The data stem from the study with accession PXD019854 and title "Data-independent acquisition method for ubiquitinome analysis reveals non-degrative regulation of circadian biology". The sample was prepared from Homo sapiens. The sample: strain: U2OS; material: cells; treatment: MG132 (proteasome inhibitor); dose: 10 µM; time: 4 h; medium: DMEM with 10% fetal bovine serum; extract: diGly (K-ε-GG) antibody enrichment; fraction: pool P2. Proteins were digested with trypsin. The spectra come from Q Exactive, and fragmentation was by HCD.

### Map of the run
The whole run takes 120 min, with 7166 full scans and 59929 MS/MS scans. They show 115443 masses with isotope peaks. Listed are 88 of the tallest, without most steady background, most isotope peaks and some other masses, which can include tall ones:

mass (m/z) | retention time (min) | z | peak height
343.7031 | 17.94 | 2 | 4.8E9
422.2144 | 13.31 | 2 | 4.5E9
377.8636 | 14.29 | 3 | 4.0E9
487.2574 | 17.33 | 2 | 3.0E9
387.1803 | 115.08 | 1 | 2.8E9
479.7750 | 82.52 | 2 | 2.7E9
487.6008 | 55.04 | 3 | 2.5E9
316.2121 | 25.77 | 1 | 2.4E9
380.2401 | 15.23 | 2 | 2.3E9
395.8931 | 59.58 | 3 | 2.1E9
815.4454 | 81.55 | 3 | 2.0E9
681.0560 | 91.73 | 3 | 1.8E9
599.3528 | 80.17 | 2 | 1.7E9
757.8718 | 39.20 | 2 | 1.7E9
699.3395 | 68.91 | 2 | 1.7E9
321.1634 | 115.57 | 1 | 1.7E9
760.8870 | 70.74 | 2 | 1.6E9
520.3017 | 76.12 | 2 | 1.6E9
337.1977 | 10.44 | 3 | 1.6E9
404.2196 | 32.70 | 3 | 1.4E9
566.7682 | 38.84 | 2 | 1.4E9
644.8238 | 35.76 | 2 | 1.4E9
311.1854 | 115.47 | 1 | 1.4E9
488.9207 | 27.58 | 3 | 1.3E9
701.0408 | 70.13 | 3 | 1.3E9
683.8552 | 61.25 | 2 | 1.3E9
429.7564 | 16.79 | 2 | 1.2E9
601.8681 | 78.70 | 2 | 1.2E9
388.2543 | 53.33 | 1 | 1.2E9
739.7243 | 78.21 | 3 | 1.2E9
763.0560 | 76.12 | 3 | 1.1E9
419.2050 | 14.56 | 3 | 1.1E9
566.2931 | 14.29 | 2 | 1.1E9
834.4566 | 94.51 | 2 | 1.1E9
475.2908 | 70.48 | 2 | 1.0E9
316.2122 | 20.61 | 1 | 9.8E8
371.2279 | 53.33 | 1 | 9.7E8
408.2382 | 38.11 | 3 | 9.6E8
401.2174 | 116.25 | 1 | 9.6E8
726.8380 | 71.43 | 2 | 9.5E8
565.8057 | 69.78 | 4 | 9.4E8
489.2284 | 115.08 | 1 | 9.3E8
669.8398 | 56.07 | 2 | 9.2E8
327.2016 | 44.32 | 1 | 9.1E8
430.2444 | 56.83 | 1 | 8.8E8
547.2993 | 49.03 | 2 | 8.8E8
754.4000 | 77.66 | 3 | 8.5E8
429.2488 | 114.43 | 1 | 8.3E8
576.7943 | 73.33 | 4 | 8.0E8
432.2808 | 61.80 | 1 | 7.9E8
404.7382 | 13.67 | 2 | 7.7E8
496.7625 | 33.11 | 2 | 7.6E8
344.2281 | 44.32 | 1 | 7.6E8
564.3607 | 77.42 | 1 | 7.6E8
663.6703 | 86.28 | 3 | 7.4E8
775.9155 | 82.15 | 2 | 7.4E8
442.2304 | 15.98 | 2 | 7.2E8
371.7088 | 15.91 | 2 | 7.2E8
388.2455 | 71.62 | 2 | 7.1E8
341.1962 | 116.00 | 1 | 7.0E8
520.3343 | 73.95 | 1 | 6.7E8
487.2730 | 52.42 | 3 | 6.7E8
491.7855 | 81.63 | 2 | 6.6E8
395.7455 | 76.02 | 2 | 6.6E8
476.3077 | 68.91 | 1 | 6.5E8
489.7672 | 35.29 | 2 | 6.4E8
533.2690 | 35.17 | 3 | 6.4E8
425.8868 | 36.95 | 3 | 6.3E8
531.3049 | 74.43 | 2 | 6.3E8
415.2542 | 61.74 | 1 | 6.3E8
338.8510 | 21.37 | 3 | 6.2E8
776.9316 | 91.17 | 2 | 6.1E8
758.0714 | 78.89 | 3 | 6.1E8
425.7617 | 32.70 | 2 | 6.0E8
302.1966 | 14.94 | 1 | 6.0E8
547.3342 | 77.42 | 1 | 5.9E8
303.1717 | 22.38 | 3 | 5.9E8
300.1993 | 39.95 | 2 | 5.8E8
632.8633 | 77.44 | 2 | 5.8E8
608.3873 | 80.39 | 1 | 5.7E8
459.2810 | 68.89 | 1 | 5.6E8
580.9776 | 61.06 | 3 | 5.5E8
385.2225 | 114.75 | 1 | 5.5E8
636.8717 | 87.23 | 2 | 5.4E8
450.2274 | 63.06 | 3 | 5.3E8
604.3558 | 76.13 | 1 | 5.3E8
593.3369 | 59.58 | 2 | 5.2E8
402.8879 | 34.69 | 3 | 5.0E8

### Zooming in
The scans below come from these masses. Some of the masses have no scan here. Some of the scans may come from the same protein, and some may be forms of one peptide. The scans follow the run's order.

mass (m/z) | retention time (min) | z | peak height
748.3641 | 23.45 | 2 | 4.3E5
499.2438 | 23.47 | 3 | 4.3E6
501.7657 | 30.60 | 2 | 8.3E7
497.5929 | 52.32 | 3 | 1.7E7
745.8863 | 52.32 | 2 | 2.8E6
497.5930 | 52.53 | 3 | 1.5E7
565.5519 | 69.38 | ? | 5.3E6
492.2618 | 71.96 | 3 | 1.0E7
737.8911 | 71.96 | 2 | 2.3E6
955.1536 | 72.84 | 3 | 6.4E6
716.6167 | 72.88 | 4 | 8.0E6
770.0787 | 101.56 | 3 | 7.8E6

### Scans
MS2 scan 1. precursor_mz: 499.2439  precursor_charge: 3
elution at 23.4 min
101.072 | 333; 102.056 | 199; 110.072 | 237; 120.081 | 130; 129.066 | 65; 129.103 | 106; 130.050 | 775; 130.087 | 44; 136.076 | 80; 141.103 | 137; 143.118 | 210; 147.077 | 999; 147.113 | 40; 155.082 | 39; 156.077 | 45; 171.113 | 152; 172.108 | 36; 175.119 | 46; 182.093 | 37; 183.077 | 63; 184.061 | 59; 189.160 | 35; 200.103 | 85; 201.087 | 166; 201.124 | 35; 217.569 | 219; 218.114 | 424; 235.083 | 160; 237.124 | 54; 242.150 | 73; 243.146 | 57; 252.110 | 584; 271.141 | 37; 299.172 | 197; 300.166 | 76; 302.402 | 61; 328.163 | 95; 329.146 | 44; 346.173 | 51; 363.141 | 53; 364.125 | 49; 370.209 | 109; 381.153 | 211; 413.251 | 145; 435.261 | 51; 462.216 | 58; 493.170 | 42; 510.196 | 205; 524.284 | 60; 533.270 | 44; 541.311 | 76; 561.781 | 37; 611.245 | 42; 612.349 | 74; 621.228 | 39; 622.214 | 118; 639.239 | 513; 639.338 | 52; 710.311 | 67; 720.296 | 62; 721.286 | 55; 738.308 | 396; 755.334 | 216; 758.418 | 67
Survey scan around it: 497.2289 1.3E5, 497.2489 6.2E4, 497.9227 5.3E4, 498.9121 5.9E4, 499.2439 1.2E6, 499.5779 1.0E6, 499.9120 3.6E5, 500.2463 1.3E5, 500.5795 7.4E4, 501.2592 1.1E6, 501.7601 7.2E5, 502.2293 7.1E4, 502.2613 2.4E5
Annotation: {"147.077": "y1+ +Q", "218.114": "y2+ +A", "346.173": "y3+ +Q", "758.418": "y6+ +K(+114.04)GL", "252.110": "b2+ +NH", "381.153": "b3+ +E", "510.196": "b4+ +E", "639.239": "b5+ +E", "738.308": "b6+ +V", "129.066": "y1-H2O+", "130.050": "y1-NH3+", "200.103": "y2-H2O+", "201.087": "y2-NH3+", "328.163": "y3-H2O+", "329.146": "y3-NH3+", "235.083": "b2-NH3+", "363.141": "b3-H2O+", "364.125": "b3-NH3+", "493.170": "b4-NH3+", "621.228": "b5-H2O+", "622.214": "b5-NH3+", "720.296": "b6-H2O+", "721.286": "b6-NH3+", "611.245": "a5+", "710.311": "a6+", "143.118": "int GL-CO", "171.113": "int GL", "242.150": "int LQ", "299.172": "int GLQ", "300.166": "int K(+114.04)G", "370.209": "int GLQA", "413.251": "int K(+114.04)GL", "541.311": "int K(+114.04)GLQ", "101.072": "imm(Q)", "102.056": "imm(E)", "110.072": "imm(H)"}
Rank 1: NHEEEVK(+114.04)GLQAQ
Match confidence: firm, 99%
Protein: Keratin, type I cytoskeletal 18 (KRT18, P05783) (or a close relative)

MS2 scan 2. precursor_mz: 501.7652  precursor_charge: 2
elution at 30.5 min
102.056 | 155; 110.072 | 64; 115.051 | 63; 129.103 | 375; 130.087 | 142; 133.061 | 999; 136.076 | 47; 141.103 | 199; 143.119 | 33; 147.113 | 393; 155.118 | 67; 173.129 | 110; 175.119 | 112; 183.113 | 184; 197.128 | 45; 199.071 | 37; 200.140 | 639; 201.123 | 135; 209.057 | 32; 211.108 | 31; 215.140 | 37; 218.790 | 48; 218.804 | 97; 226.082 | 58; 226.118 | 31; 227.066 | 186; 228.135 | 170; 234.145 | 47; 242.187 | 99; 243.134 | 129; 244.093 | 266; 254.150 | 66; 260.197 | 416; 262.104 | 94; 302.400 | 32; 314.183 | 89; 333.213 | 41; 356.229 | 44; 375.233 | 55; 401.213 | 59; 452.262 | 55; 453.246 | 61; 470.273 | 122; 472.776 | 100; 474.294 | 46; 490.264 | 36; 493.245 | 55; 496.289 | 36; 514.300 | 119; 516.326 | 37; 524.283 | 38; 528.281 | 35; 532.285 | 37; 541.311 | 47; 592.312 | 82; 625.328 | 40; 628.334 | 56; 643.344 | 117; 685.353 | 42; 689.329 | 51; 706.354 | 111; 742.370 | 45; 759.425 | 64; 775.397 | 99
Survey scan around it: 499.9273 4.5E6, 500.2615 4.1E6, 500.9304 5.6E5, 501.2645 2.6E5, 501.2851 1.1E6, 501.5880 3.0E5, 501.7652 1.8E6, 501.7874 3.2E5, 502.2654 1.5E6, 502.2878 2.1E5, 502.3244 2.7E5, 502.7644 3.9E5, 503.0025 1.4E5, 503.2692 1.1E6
Annotation: {"133.061": "y1+ +N", "262.104": "y2+ +E", "775.397": "y6+", "228.135": "b2+ +NL", "470.273": "b3+ +K(+114.04)", "541.311": "b4+ +A", "115.051": "y1-H2O+", "244.093": "y2-H2O+", "211.108": "b2-NH3+", "452.262": "b3-H2O+", "453.246": "b3-NH3+", "524.283": "b4-NH3+", "200.140": "a2+", "401.213": "int K(+114.04)AS", "514.300": "int LK(+114.04)AS", "102.056": "imm(E)"}
Rank 1: NLK(+114.04)ASLEN
Match confidence: firm, 99%
Protein: Keratin, type I cytoskeletal 18 (KRT18, P05783) (or a close relative)

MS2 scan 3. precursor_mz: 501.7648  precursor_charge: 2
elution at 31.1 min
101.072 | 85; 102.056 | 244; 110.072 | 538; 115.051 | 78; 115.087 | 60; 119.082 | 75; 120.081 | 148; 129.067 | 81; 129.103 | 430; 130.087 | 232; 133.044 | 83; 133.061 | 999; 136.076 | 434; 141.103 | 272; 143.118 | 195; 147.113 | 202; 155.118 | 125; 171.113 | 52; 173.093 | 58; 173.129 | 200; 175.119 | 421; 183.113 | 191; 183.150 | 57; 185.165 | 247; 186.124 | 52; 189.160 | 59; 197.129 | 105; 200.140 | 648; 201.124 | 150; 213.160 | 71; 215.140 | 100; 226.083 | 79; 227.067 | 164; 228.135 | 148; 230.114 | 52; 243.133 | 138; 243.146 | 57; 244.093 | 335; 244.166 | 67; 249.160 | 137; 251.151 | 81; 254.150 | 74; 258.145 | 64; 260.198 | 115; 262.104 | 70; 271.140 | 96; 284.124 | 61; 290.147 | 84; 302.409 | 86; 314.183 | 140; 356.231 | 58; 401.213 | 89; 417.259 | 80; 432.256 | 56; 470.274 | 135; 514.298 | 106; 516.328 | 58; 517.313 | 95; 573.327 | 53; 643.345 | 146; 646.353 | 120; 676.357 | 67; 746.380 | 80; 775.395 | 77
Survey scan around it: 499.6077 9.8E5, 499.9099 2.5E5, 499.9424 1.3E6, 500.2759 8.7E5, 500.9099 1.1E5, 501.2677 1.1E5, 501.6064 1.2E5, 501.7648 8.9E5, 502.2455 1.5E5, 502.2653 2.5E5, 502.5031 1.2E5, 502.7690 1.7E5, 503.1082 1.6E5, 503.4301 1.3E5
The same precursor as scan 2. The peaks in common include that scan's b2+, b3+, y1+, y2+ and y6+.
Annotation: {"133.061": "y1+ +N", "262.104": "y2+ +E", "775.395": "y6+", "228.135": "b2+ +NL", "470.274": "b3+ +K(+114.04)", "115.051": "y1-H2O+", "244.093": "y2-H2O+", "200.140": "a2+", "401.213": "int K(+114.04)AS", "514.298": "int LK(+114.04)AS", "102.056": "imm(E)"}
Rank 1: NLK(+114.04)ASLEN
Match confidence: good, 95%
Protein: Keratin, type I cytoskeletal 18 (KRT18, P05783) (or a close relative)

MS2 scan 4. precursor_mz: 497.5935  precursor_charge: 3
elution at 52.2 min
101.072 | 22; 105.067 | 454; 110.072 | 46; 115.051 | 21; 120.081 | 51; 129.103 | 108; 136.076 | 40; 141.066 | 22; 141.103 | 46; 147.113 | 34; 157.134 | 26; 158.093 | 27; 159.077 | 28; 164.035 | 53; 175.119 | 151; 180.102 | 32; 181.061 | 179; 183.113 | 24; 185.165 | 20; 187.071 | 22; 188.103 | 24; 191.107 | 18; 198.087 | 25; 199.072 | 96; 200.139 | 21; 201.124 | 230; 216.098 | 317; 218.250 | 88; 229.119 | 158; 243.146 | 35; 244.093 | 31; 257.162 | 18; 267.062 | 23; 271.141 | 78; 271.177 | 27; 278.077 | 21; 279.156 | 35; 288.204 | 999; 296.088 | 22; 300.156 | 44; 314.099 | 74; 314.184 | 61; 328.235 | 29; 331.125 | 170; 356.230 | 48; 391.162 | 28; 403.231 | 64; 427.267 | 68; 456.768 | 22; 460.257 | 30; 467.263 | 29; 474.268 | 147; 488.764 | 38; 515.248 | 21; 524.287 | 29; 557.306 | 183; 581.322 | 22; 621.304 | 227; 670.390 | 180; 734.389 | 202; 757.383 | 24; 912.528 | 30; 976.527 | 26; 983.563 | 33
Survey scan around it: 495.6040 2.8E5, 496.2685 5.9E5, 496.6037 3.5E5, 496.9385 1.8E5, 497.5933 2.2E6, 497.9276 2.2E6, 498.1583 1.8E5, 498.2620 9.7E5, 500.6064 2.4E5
Annotation: {"175.119": "y1+ +R", "288.204": "y2+ +I", "403.231": "y3+ +D", "474.268": "y4+ +A", "621.304": "y5+ +M(+15.99)", "734.389": "y6+ +I", "976.527": "y7+ +K(+114.04)", "488.764": "y7++", "524.287": "y8++ +A", "216.098": "b2+ +SQ", "331.125": "b3+ +D", "515.248": "b5+ +LA", "757.383": "b6+ +K(+114.04)", "158.093": "y1-NH3+", "271.177": "y2-NH3+", "557.306": "y5-CH4SO+", "670.390": "y6-CH4SO+", "912.528": "y7-CH4SO+", "456.768": "y7-CH4SO++", "983.563": "y8-CH4SO+", "198.087": "b2-H2O+", "199.072": "b2-NH3+", "314.099": "b3-NH3+", "188.103": "a2+", "159.077": "int AD-CO", "187.071": "int AD", "201.124": "int DL-CO", "229.119": "int DL", "244.093": "int QD", "300.156": "int DLA", "314.184": "int AK(+114.04)", "328.235": "int K(+114.04)I-CO", "356.230": "int K(+114.04)I", "427.267": "int LAK(+114.04)", "101.072": "imm(Q)"}
Rank 1: SQDLAK(+114.04)IM(+15.99)ADIR
Match confidence: firm, 99%
Protein: Keratin, type I cytoskeletal 18 (KRT18, P05783) (or a close relative)

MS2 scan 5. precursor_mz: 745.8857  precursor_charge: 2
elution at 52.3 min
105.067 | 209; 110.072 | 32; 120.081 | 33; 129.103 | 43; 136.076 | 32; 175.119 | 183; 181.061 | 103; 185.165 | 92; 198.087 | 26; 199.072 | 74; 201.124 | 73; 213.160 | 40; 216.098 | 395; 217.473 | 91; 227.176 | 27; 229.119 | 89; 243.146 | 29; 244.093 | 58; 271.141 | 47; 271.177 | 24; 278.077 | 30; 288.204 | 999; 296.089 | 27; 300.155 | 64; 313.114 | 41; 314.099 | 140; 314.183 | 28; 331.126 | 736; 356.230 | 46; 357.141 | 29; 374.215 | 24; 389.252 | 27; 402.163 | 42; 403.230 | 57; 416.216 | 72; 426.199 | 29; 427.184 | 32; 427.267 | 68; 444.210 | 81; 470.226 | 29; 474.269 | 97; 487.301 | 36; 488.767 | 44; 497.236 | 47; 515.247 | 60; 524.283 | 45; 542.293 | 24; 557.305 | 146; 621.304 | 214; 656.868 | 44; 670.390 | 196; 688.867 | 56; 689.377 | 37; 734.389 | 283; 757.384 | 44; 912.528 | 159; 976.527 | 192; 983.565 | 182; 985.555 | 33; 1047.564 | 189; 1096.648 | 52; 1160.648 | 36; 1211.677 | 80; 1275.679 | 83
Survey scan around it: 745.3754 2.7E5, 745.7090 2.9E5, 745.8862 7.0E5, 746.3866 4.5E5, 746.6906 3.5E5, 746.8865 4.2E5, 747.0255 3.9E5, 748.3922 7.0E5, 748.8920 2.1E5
The same neutral mass as scan 4, in a different charge state and at about the same time. Shared peaks include scan 4's y2+, y3+, y4+, y5+, y6+, y7+, y7++ and y8++.
Annotation: {"175.119": "y1+ +R", "288.204": "y2+ +I", "403.230": "y3+ +D", "474.269": "y4+ +A", "621.304": "y5+ +M(+15.99)", "734.389": "y6+ +I", "976.527": "y7+ +K(+114.04)", "488.767": "y7++", "1047.564": "y8+ +A", "524.283": "y8++", "1160.648": "y9+ +L", "1275.679": "y10+ +D", "216.098": "b2+ +SQ", "331.126": "b3+ +D", "444.210": "b4+ +L", "515.247": "b5+ +A", "757.384": "b6+ +K(+114.04)", "271.177": "y2-NH3+", "557.305": "y5-CH4SO+", "670.390": "y6-CH4SO+", "912.528": "y7-CH4SO+", "983.565": "y8-CH4SO+", "1096.648": "y9-CH4SO+", "1211.677": "y10-CH4SO+", "198.087": "b2-H2O+", "199.072": "b2-NH3+", "313.114": "b3-H2O+", "314.099": "b3-NH3+", "426.199": "b4-H2O+", "427.184": "b4-NH3+", "497.236": "b5-H2O+", "416.216": "a4+", "201.124": "int DL-CO", "229.119": "int DL", "244.093": "int QD", "300.155": "int DLA", "314.183": "int AK(+114.04)", "356.230": "int K(+114.04)I", "427.267": "int LAK(+114.04)", "542.293": "int DLAK(+114.04)"}
Rank 1: SQDLAK(+114.04)IM(+15.99)ADIR
Match confidence: firm, 99%
Protein: Keratin, type I cytoskeletal 18 (KRT18, P05783) (or a close relative)

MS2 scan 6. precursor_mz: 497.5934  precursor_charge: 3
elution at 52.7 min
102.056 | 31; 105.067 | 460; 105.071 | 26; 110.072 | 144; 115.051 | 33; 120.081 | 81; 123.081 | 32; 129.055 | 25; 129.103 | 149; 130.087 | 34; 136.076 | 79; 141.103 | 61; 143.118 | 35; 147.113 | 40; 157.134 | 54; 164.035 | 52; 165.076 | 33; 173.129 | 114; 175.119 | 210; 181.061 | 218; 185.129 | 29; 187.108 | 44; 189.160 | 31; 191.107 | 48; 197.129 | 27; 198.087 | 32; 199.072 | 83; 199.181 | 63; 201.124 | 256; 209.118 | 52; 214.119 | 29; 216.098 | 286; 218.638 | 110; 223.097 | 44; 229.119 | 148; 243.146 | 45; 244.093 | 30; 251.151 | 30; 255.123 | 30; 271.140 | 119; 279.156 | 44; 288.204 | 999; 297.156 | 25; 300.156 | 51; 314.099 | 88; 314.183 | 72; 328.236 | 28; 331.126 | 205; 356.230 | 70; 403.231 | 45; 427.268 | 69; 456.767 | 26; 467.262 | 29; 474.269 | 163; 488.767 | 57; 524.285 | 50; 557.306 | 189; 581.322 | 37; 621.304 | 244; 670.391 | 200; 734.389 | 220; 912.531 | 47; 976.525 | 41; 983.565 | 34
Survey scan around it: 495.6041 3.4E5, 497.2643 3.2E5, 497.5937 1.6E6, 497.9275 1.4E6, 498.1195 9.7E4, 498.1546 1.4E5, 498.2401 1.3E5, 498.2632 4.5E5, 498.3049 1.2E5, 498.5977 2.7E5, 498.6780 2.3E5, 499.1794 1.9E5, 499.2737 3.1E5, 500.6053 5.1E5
The same precursor as scan 4. Recurring here: that scan's y2+, y3+, y4+, y5+, y6+, y7+, y7++ and y8++.
Annotation: {"175.119": "y1+ +R", "288.204": "y2+ +I", "403.231": "y3+ +D", "474.269": "y4+ +A", "621.304": "y5+ +M(+15.99)", "734.389": "y6+ +I", "976.525": "y7+ +K(+114.04)", "488.767": "y7++", "524.285": "y8++ +A", "216.098": "b2+ +SQ", "331.126": "b3+ +D", "557.306": "y5-CH4SO+", "670.391": "y6-CH4SO+", "912.531": "y7-CH4SO+", "456.767": "y7-CH4SO++", "983.565": "y8-CH4SO+", "198.087": "b2-H2O+", "199.072": "b2-NH3+", "314.099": "b3-NH3+", "157.134": "int LA-CO", "185.129": "int LA", "201.124": "int DL-CO", "229.119": "int DL", "244.093": "int QD", "300.156": "int DLA", "314.183": "int AK(+114.04)", "328.236": "int K(+114.04)I-CO", "356.230": "int K(+114.04)I", "427.268": "int LAK(+114.04)"}
Rank 1: SQDLAK(+114.04)IM(+15.99)ADIR
Match confidence: firm, 99%
Protein: Keratin, type I cytoskeletal 18 (KRT18, P05783) (or a close relative)

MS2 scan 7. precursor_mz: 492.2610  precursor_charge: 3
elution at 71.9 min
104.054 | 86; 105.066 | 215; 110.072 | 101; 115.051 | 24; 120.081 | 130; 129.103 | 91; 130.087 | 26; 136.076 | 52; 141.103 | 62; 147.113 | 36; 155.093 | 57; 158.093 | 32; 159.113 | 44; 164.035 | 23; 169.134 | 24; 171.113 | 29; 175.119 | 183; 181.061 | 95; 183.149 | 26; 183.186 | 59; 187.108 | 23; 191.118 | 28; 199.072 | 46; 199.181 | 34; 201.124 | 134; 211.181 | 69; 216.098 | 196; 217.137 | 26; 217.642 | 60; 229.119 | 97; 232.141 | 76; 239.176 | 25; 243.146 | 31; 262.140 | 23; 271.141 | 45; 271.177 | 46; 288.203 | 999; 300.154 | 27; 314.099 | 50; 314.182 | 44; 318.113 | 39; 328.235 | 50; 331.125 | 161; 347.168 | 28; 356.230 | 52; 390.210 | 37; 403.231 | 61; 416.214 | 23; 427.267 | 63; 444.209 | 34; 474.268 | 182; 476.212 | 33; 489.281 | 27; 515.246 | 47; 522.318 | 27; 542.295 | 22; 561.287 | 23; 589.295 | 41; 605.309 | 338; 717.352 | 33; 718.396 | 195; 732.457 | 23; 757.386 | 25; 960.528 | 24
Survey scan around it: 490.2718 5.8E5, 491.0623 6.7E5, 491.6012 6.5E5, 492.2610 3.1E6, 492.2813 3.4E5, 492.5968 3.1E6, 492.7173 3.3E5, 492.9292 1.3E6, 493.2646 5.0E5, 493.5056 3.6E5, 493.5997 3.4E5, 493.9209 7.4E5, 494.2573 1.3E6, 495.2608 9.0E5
Against scan 5, this peptide measures about 16.00 Da lighter. Shared peaks include that scan's b3+, b4+, b5+, b6+, y1+, y2+, y3+ and y4+. Shifted by that mass: that scan's y5+ to 605.309, y6+ to 718.396, y7+ to 960.528.
Annotation: {"175.119": "y1+ +R", "288.203": "y2+ +I", "403.231": "y3+ +D", "474.268": "y4+ +A", "605.309": "y5+ +M", "718.396": "y6+ +I", "960.528": "y7+ +K(+114.04)", "216.098": "b2+ +SQ", "331.125": "b3+ +D", "444.209": "b4+ +L", "515.246": "b5+ +A", "757.386": "b6+ +K(+114.04)", "158.093": "y1-NH3+", "271.177": "y2-NH3+", "199.072": "b2-NH3+", "314.099": "b3-NH3+", "416.214": "a4+", "201.124": "int DL-CO", "229.119": "int DL", "300.154": "int DLA", "314.182": "int AK(+114.04)", "318.113": "int MAD", "328.235": "int K(+114.04)I-CO", "356.230": "int K(+114.04)I", "427.267": "int LAK(+114.04)", "542.295": "int DLAK(+114.04)", "104.054": "imm(M)"}
Rank 1: SQDLAK(+114.04)IMADIR
Match confidence: firm, 99%
Protein: Keratin, type I cytoskeletal 18 (KRT18, P05783) (or a close relative)

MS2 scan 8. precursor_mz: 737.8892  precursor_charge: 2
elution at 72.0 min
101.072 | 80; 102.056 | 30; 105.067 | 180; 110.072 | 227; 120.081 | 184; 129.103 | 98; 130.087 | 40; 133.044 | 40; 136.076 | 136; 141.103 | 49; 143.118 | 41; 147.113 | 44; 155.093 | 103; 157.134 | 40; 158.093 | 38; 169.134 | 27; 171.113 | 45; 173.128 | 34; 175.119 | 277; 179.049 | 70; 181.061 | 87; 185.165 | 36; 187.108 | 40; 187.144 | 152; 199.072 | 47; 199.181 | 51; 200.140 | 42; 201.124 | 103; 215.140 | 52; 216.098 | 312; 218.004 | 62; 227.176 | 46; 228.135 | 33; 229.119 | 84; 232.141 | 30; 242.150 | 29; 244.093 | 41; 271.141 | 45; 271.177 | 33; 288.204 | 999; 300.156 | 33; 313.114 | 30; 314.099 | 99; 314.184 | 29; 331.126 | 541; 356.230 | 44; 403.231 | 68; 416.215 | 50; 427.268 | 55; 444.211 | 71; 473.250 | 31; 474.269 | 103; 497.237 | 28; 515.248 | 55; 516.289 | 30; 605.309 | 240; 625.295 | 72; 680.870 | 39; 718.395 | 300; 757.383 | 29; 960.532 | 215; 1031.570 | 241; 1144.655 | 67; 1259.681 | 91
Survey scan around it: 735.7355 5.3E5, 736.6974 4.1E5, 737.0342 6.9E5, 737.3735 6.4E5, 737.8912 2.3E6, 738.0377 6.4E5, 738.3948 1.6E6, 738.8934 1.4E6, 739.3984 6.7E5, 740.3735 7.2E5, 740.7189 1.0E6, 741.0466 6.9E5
Same neutral mass as scan 7, at another charge and at about the same time. The peaks in common include scan 7's b6+, y1+, y2+, y3+, y4+, y5+, y6+ and y7+.
Annotation: {"175.119": "y1+ +R", "288.204": "y2+ +I", "403.231": "y3+ +D", "474.269": "y4+ +A", "605.309": "y5+ +M", "718.395": "y6+ +I", "960.532": "y7+ +K(+114.04)", "1031.570": "y8+ +A", "516.289": "y8++", "1144.655": "y9+ +L", "1259.681": "y10+ +D", "216.098": "b2+ +SQ", "331.126": "b3+ +D", "444.211": "b4+ +L", "515.248": "b5+ +A", "757.383": "b6+ +K(+114.04)", "158.093": "y1-NH3+", "271.177": "y2-NH3+", "199.072": "b2-NH3+", "313.114": "b3-H2O+", "314.099": "b3-NH3+", "497.237": "b5-H2O+", "416.215": "a4+", "201.124": "int DL-CO", "229.119": "int DL", "244.093": "int QD", "300.156": "int DLA", "314.184": "int AK(+114.04)", "356.230": "int K(+114.04)I", "427.268": "int LAK(+114.04)", "101.072": "imm(Q)"}
Rank 1: SQDLAK(+114.04)IMADIR
Match confidence: firm, 99%
Protein: Keratin, type I cytoskeletal 18 (KRT18, P05783) (or a close relative)

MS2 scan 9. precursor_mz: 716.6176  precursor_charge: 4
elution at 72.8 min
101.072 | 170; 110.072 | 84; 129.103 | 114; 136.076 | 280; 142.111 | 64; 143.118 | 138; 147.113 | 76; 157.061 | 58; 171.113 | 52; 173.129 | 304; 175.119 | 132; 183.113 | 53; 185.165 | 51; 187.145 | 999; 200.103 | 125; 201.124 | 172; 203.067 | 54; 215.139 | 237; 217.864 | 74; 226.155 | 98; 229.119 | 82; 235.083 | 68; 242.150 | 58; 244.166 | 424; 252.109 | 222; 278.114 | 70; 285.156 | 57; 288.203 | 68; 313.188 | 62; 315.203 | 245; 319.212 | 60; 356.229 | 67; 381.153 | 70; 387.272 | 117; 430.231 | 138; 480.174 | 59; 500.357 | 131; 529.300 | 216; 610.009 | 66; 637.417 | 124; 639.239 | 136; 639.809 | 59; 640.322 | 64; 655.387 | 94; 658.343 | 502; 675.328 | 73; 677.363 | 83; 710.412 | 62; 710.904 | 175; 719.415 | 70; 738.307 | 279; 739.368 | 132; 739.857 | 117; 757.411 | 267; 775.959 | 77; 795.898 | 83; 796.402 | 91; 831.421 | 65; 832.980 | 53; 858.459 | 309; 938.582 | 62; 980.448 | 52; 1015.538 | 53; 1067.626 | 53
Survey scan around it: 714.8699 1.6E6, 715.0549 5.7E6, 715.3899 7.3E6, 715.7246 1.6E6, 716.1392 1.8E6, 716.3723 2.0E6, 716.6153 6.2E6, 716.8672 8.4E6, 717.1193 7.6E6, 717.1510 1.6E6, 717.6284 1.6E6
Against scan 1, this peptide measures about 1367.73 Da heavier. Recurring here: scan 1's b2+, b3+, b5+ and b6+.
Annotation: {"147.113": "y1+ +K", "244.166": "y2+ +P", "315.203": "y3+ +A", "430.231": "y4+ +D", "529.300": "y5+ +V", "658.343": "y6+ +E", "757.411": "y7+ +V", "858.459": "y8+ +T", "252.109": "b2+ +NH", "381.153": "b3+ +E", "639.239": "b5+ +EE", "738.307": "b6+ +V", "980.448": "b7+ +K(+114.04)", "639.809": "b10++ +GLQ", "675.328": "b11++ +A", "795.898": "b13++ +QI", "831.421": "b14++ +A", "129.103": "y1-H2O+", "226.155": "y2-H2O+", "235.083": "b2-NH3+", "143.118": "int GL-CO", "171.113": "int GL", "173.129": "int TV-CO", "183.113": "int TV-H2O", "187.145": "int LT-CO", "200.103": "int QA", "201.124": "int TV", "215.139": "int LT", "229.119": "int EV", "242.150": "int LQ", "313.188": "int LQA", "101.072": "imm(Q)", "110.072": "imm(H)", "796.402": "b13++ isotope"}
Rank 1: NHEEEVK(+114.04)GLQAQIASSGLTVEVDAPK
Match confidence: firm, 99%
Protein: Keratin, type I cytoskeletal 18 (KRT18, P05783) (or a close relative)

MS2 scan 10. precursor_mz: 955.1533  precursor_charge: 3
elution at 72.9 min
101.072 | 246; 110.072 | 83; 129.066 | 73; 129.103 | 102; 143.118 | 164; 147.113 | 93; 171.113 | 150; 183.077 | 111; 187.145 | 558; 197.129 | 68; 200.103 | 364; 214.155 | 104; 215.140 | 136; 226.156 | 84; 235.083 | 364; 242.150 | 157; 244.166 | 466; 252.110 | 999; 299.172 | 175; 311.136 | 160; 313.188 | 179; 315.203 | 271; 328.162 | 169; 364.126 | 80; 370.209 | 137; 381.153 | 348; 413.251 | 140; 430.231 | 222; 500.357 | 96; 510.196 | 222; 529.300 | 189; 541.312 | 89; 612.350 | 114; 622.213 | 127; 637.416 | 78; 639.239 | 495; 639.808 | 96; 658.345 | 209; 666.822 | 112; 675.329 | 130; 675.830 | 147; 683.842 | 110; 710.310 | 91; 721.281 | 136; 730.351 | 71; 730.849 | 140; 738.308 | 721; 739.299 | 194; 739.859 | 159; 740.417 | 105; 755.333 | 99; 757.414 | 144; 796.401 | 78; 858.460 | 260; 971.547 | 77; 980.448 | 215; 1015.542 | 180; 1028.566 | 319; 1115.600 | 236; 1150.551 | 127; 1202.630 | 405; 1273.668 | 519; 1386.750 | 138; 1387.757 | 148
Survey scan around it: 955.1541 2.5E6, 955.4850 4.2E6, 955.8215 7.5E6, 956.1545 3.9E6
Same neutral mass as scan 9, in a different charge state and at about the same time. Recurring here: scan 9's y1+, y2+, y3+, y4+, y5+, y6+, y7+ and y8+.
Annotation: {"147.113": "y1+ +K", "244.166": "y2+ +P", "315.203": "y3+ +A", "430.231": "y4+ +D", "529.300": "y5+ +V", "658.345": "y6+ +E", "757.414": "y7+ +V", "858.460": "y8+ +T", "971.547": "y9+ +L", "1028.566": "y10+ +G", "1115.600": "y11+ +S", "1202.630": "y12+ +S", "1273.668": "y13+ +A", "1386.750": "y14+ +I", "252.110": "b2+ +NH", "381.153": "b3+ +E", "510.196": "b4+ +E", "639.239": "b5+ +E", "738.308": "b6+ +V", "980.448": "b7+ +K(+114.04)", "1150.551": "b9+ +GL", "639.808": "b10++ +Q", "675.329": "b11++ +A", "129.103": "y1-H2O+", "226.156": "y2-H2O+", "235.083": "b2-NH3+", "364.126": "b3-NH3+", "622.213": "b5-NH3+", "721.281": "b6-NH3+", "666.822": "b11-NH3++", "730.351": "b12-H2O++", "730.849": "b12-NH3++", "710.310": "a6+", "143.118": "int GL-CO", "171.113": "int GL", "187.145": "int LT-CO", "197.129": "int LT-H2O", "200.103": "int QA", "214.155": "int LQ-CO", "215.140": "int LT", "242.150": "int LQ", "299.172": "int GLQ", "313.188": "int LQA", "328.162": "int QAQ", "370.209": "int GLQA", "413.251": "int K(+114.04)GL", "541.312": "int K(+114.04)GLQ", "101.072": "imm(Q)", "110.072": "imm(H)", "675.830": "b11++ isotope", "1387.757": "y14+ isotope"}
Rank 1: NHEEEVK(+114.04)GLQAQIASSGLTVEVDAPK
Match confidence: firm, 99%
Protein: Keratin, type I cytoskeletal 18 (KRT18, P05783) (or a close relative)

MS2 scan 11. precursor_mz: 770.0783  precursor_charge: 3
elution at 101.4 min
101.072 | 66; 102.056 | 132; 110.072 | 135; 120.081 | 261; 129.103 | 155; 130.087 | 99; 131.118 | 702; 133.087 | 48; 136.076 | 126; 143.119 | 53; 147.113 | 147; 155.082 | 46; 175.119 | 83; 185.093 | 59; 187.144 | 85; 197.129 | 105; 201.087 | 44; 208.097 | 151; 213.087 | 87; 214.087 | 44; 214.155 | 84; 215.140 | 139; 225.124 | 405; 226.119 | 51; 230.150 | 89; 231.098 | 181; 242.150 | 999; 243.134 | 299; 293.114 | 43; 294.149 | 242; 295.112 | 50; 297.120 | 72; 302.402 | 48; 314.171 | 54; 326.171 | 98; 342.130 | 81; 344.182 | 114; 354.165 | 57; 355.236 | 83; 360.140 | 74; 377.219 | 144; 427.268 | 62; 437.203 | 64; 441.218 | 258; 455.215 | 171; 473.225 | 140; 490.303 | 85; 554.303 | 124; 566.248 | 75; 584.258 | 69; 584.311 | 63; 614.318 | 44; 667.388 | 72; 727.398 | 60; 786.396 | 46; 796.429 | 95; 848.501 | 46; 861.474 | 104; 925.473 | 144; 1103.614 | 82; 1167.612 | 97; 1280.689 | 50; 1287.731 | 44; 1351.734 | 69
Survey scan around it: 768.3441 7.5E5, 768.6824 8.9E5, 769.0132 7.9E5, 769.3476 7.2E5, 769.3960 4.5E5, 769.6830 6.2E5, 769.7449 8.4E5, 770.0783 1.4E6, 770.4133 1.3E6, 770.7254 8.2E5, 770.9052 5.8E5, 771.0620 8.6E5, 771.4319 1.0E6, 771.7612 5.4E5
Annotation: {"147.113": "y1+ +K", "294.149": "y2+ +M(+15.99)", "441.218": "y3+ +F", "554.303": "y4+ +L", "667.388": "y5+ +L", "796.429": "y6+ +E", "925.473": "y7+ +E", "1167.612": "y8+ +K(+114.04)", "584.311": "y8++", "1280.689": "y9+ +L", "1351.734": "y10+ +A", "242.150": "b2+ +LQ", "355.236": "b3+ +L", "129.103": "y1-H2O+", "130.087": "y1-NH3+", "230.150": "y2-CH4SO+", "377.219": "y3-CH4SO+", "490.303": "y4-CH4SO+", "861.474": "y7-CH4SO+", "1103.614": "y8-CH4SO+", "1287.731": "y10-CH4SO+", "225.124": "b2-NH3+", "214.155": "a2+", "201.087": "int EA", "213.087": "int ET-H2O", "215.140": "int LE-CO", "231.098": "int ET", "243.134": "int LE", "295.112": "int FM(+15.99)", "314.171": "int IEA", "326.171": "int LET-H2O", "342.130": "int ETE-H2O", "344.182": "int LET", "360.140": "int ETE", "427.268": "int ALK(+114.04)", "473.225": "int LETE", "614.318": "int LK(+114.04)EE", "101.072": "imm(Q)", "102.056": "imm(E)", "120.081": "imm(F)"}
Rank 1: LQLETEIEALK(+114.04)EELLFM(+15.99)K with an M+1 precursor
Match confidence: firm, 99%
Protein: Keratin, type I cytoskeletal 18 (KRT18, P05783) (or a close relative)

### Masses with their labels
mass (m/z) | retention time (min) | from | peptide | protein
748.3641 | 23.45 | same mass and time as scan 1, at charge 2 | NHEEEVK(+114.04)GLQAQ | KRT18 (or a close relative)
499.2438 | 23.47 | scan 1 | NHEEEVK(+114.04)GLQAQ | KRT18 (or a close relative)
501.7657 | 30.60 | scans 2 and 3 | NLK(+114.04)ASLEN | KRT18 (or a close relative)
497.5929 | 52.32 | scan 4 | SQDLAK(+114.04)IM(+15.99)ADIR | KRT18 (or a close relative)
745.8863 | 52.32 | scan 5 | SQDLAK(+114.04)IM(+15.99)ADIR | KRT18 (or a close relative)
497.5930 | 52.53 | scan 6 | SQDLAK(+114.04)IM(+15.99)ADIR | KRT18 (or a close relative)
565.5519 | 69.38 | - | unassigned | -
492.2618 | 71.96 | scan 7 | SQDLAK(+114.04)IMADIR | KRT18 (or a close relative)
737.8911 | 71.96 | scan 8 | SQDLAK(+114.04)IMADIR | KRT18 (or a close relative)
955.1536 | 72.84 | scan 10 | NHEEEVK(+114.04)GLQAQIASSGLTVEVDAPK | KRT18 (or a close relative)
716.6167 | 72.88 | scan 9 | NHEEEVK(+114.04)GLQAQIASSGLTVEVDAPK | KRT18 (or a close relative)
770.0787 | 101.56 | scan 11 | LQLETEIEALK(+114.04)EELLFM(+15.99)K with an M+1 precursor | KRT18 (or a close relative)

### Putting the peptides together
- Scans 1, 2, 3, 4, 5, 6, 7, 8, 9, 10 and 11: 5 peptides of Keratin, type I cytoskeletal 18 (KRT18, P05783). These scans cover residues 197-214, 216-253 and 315-322 of its 430 residues.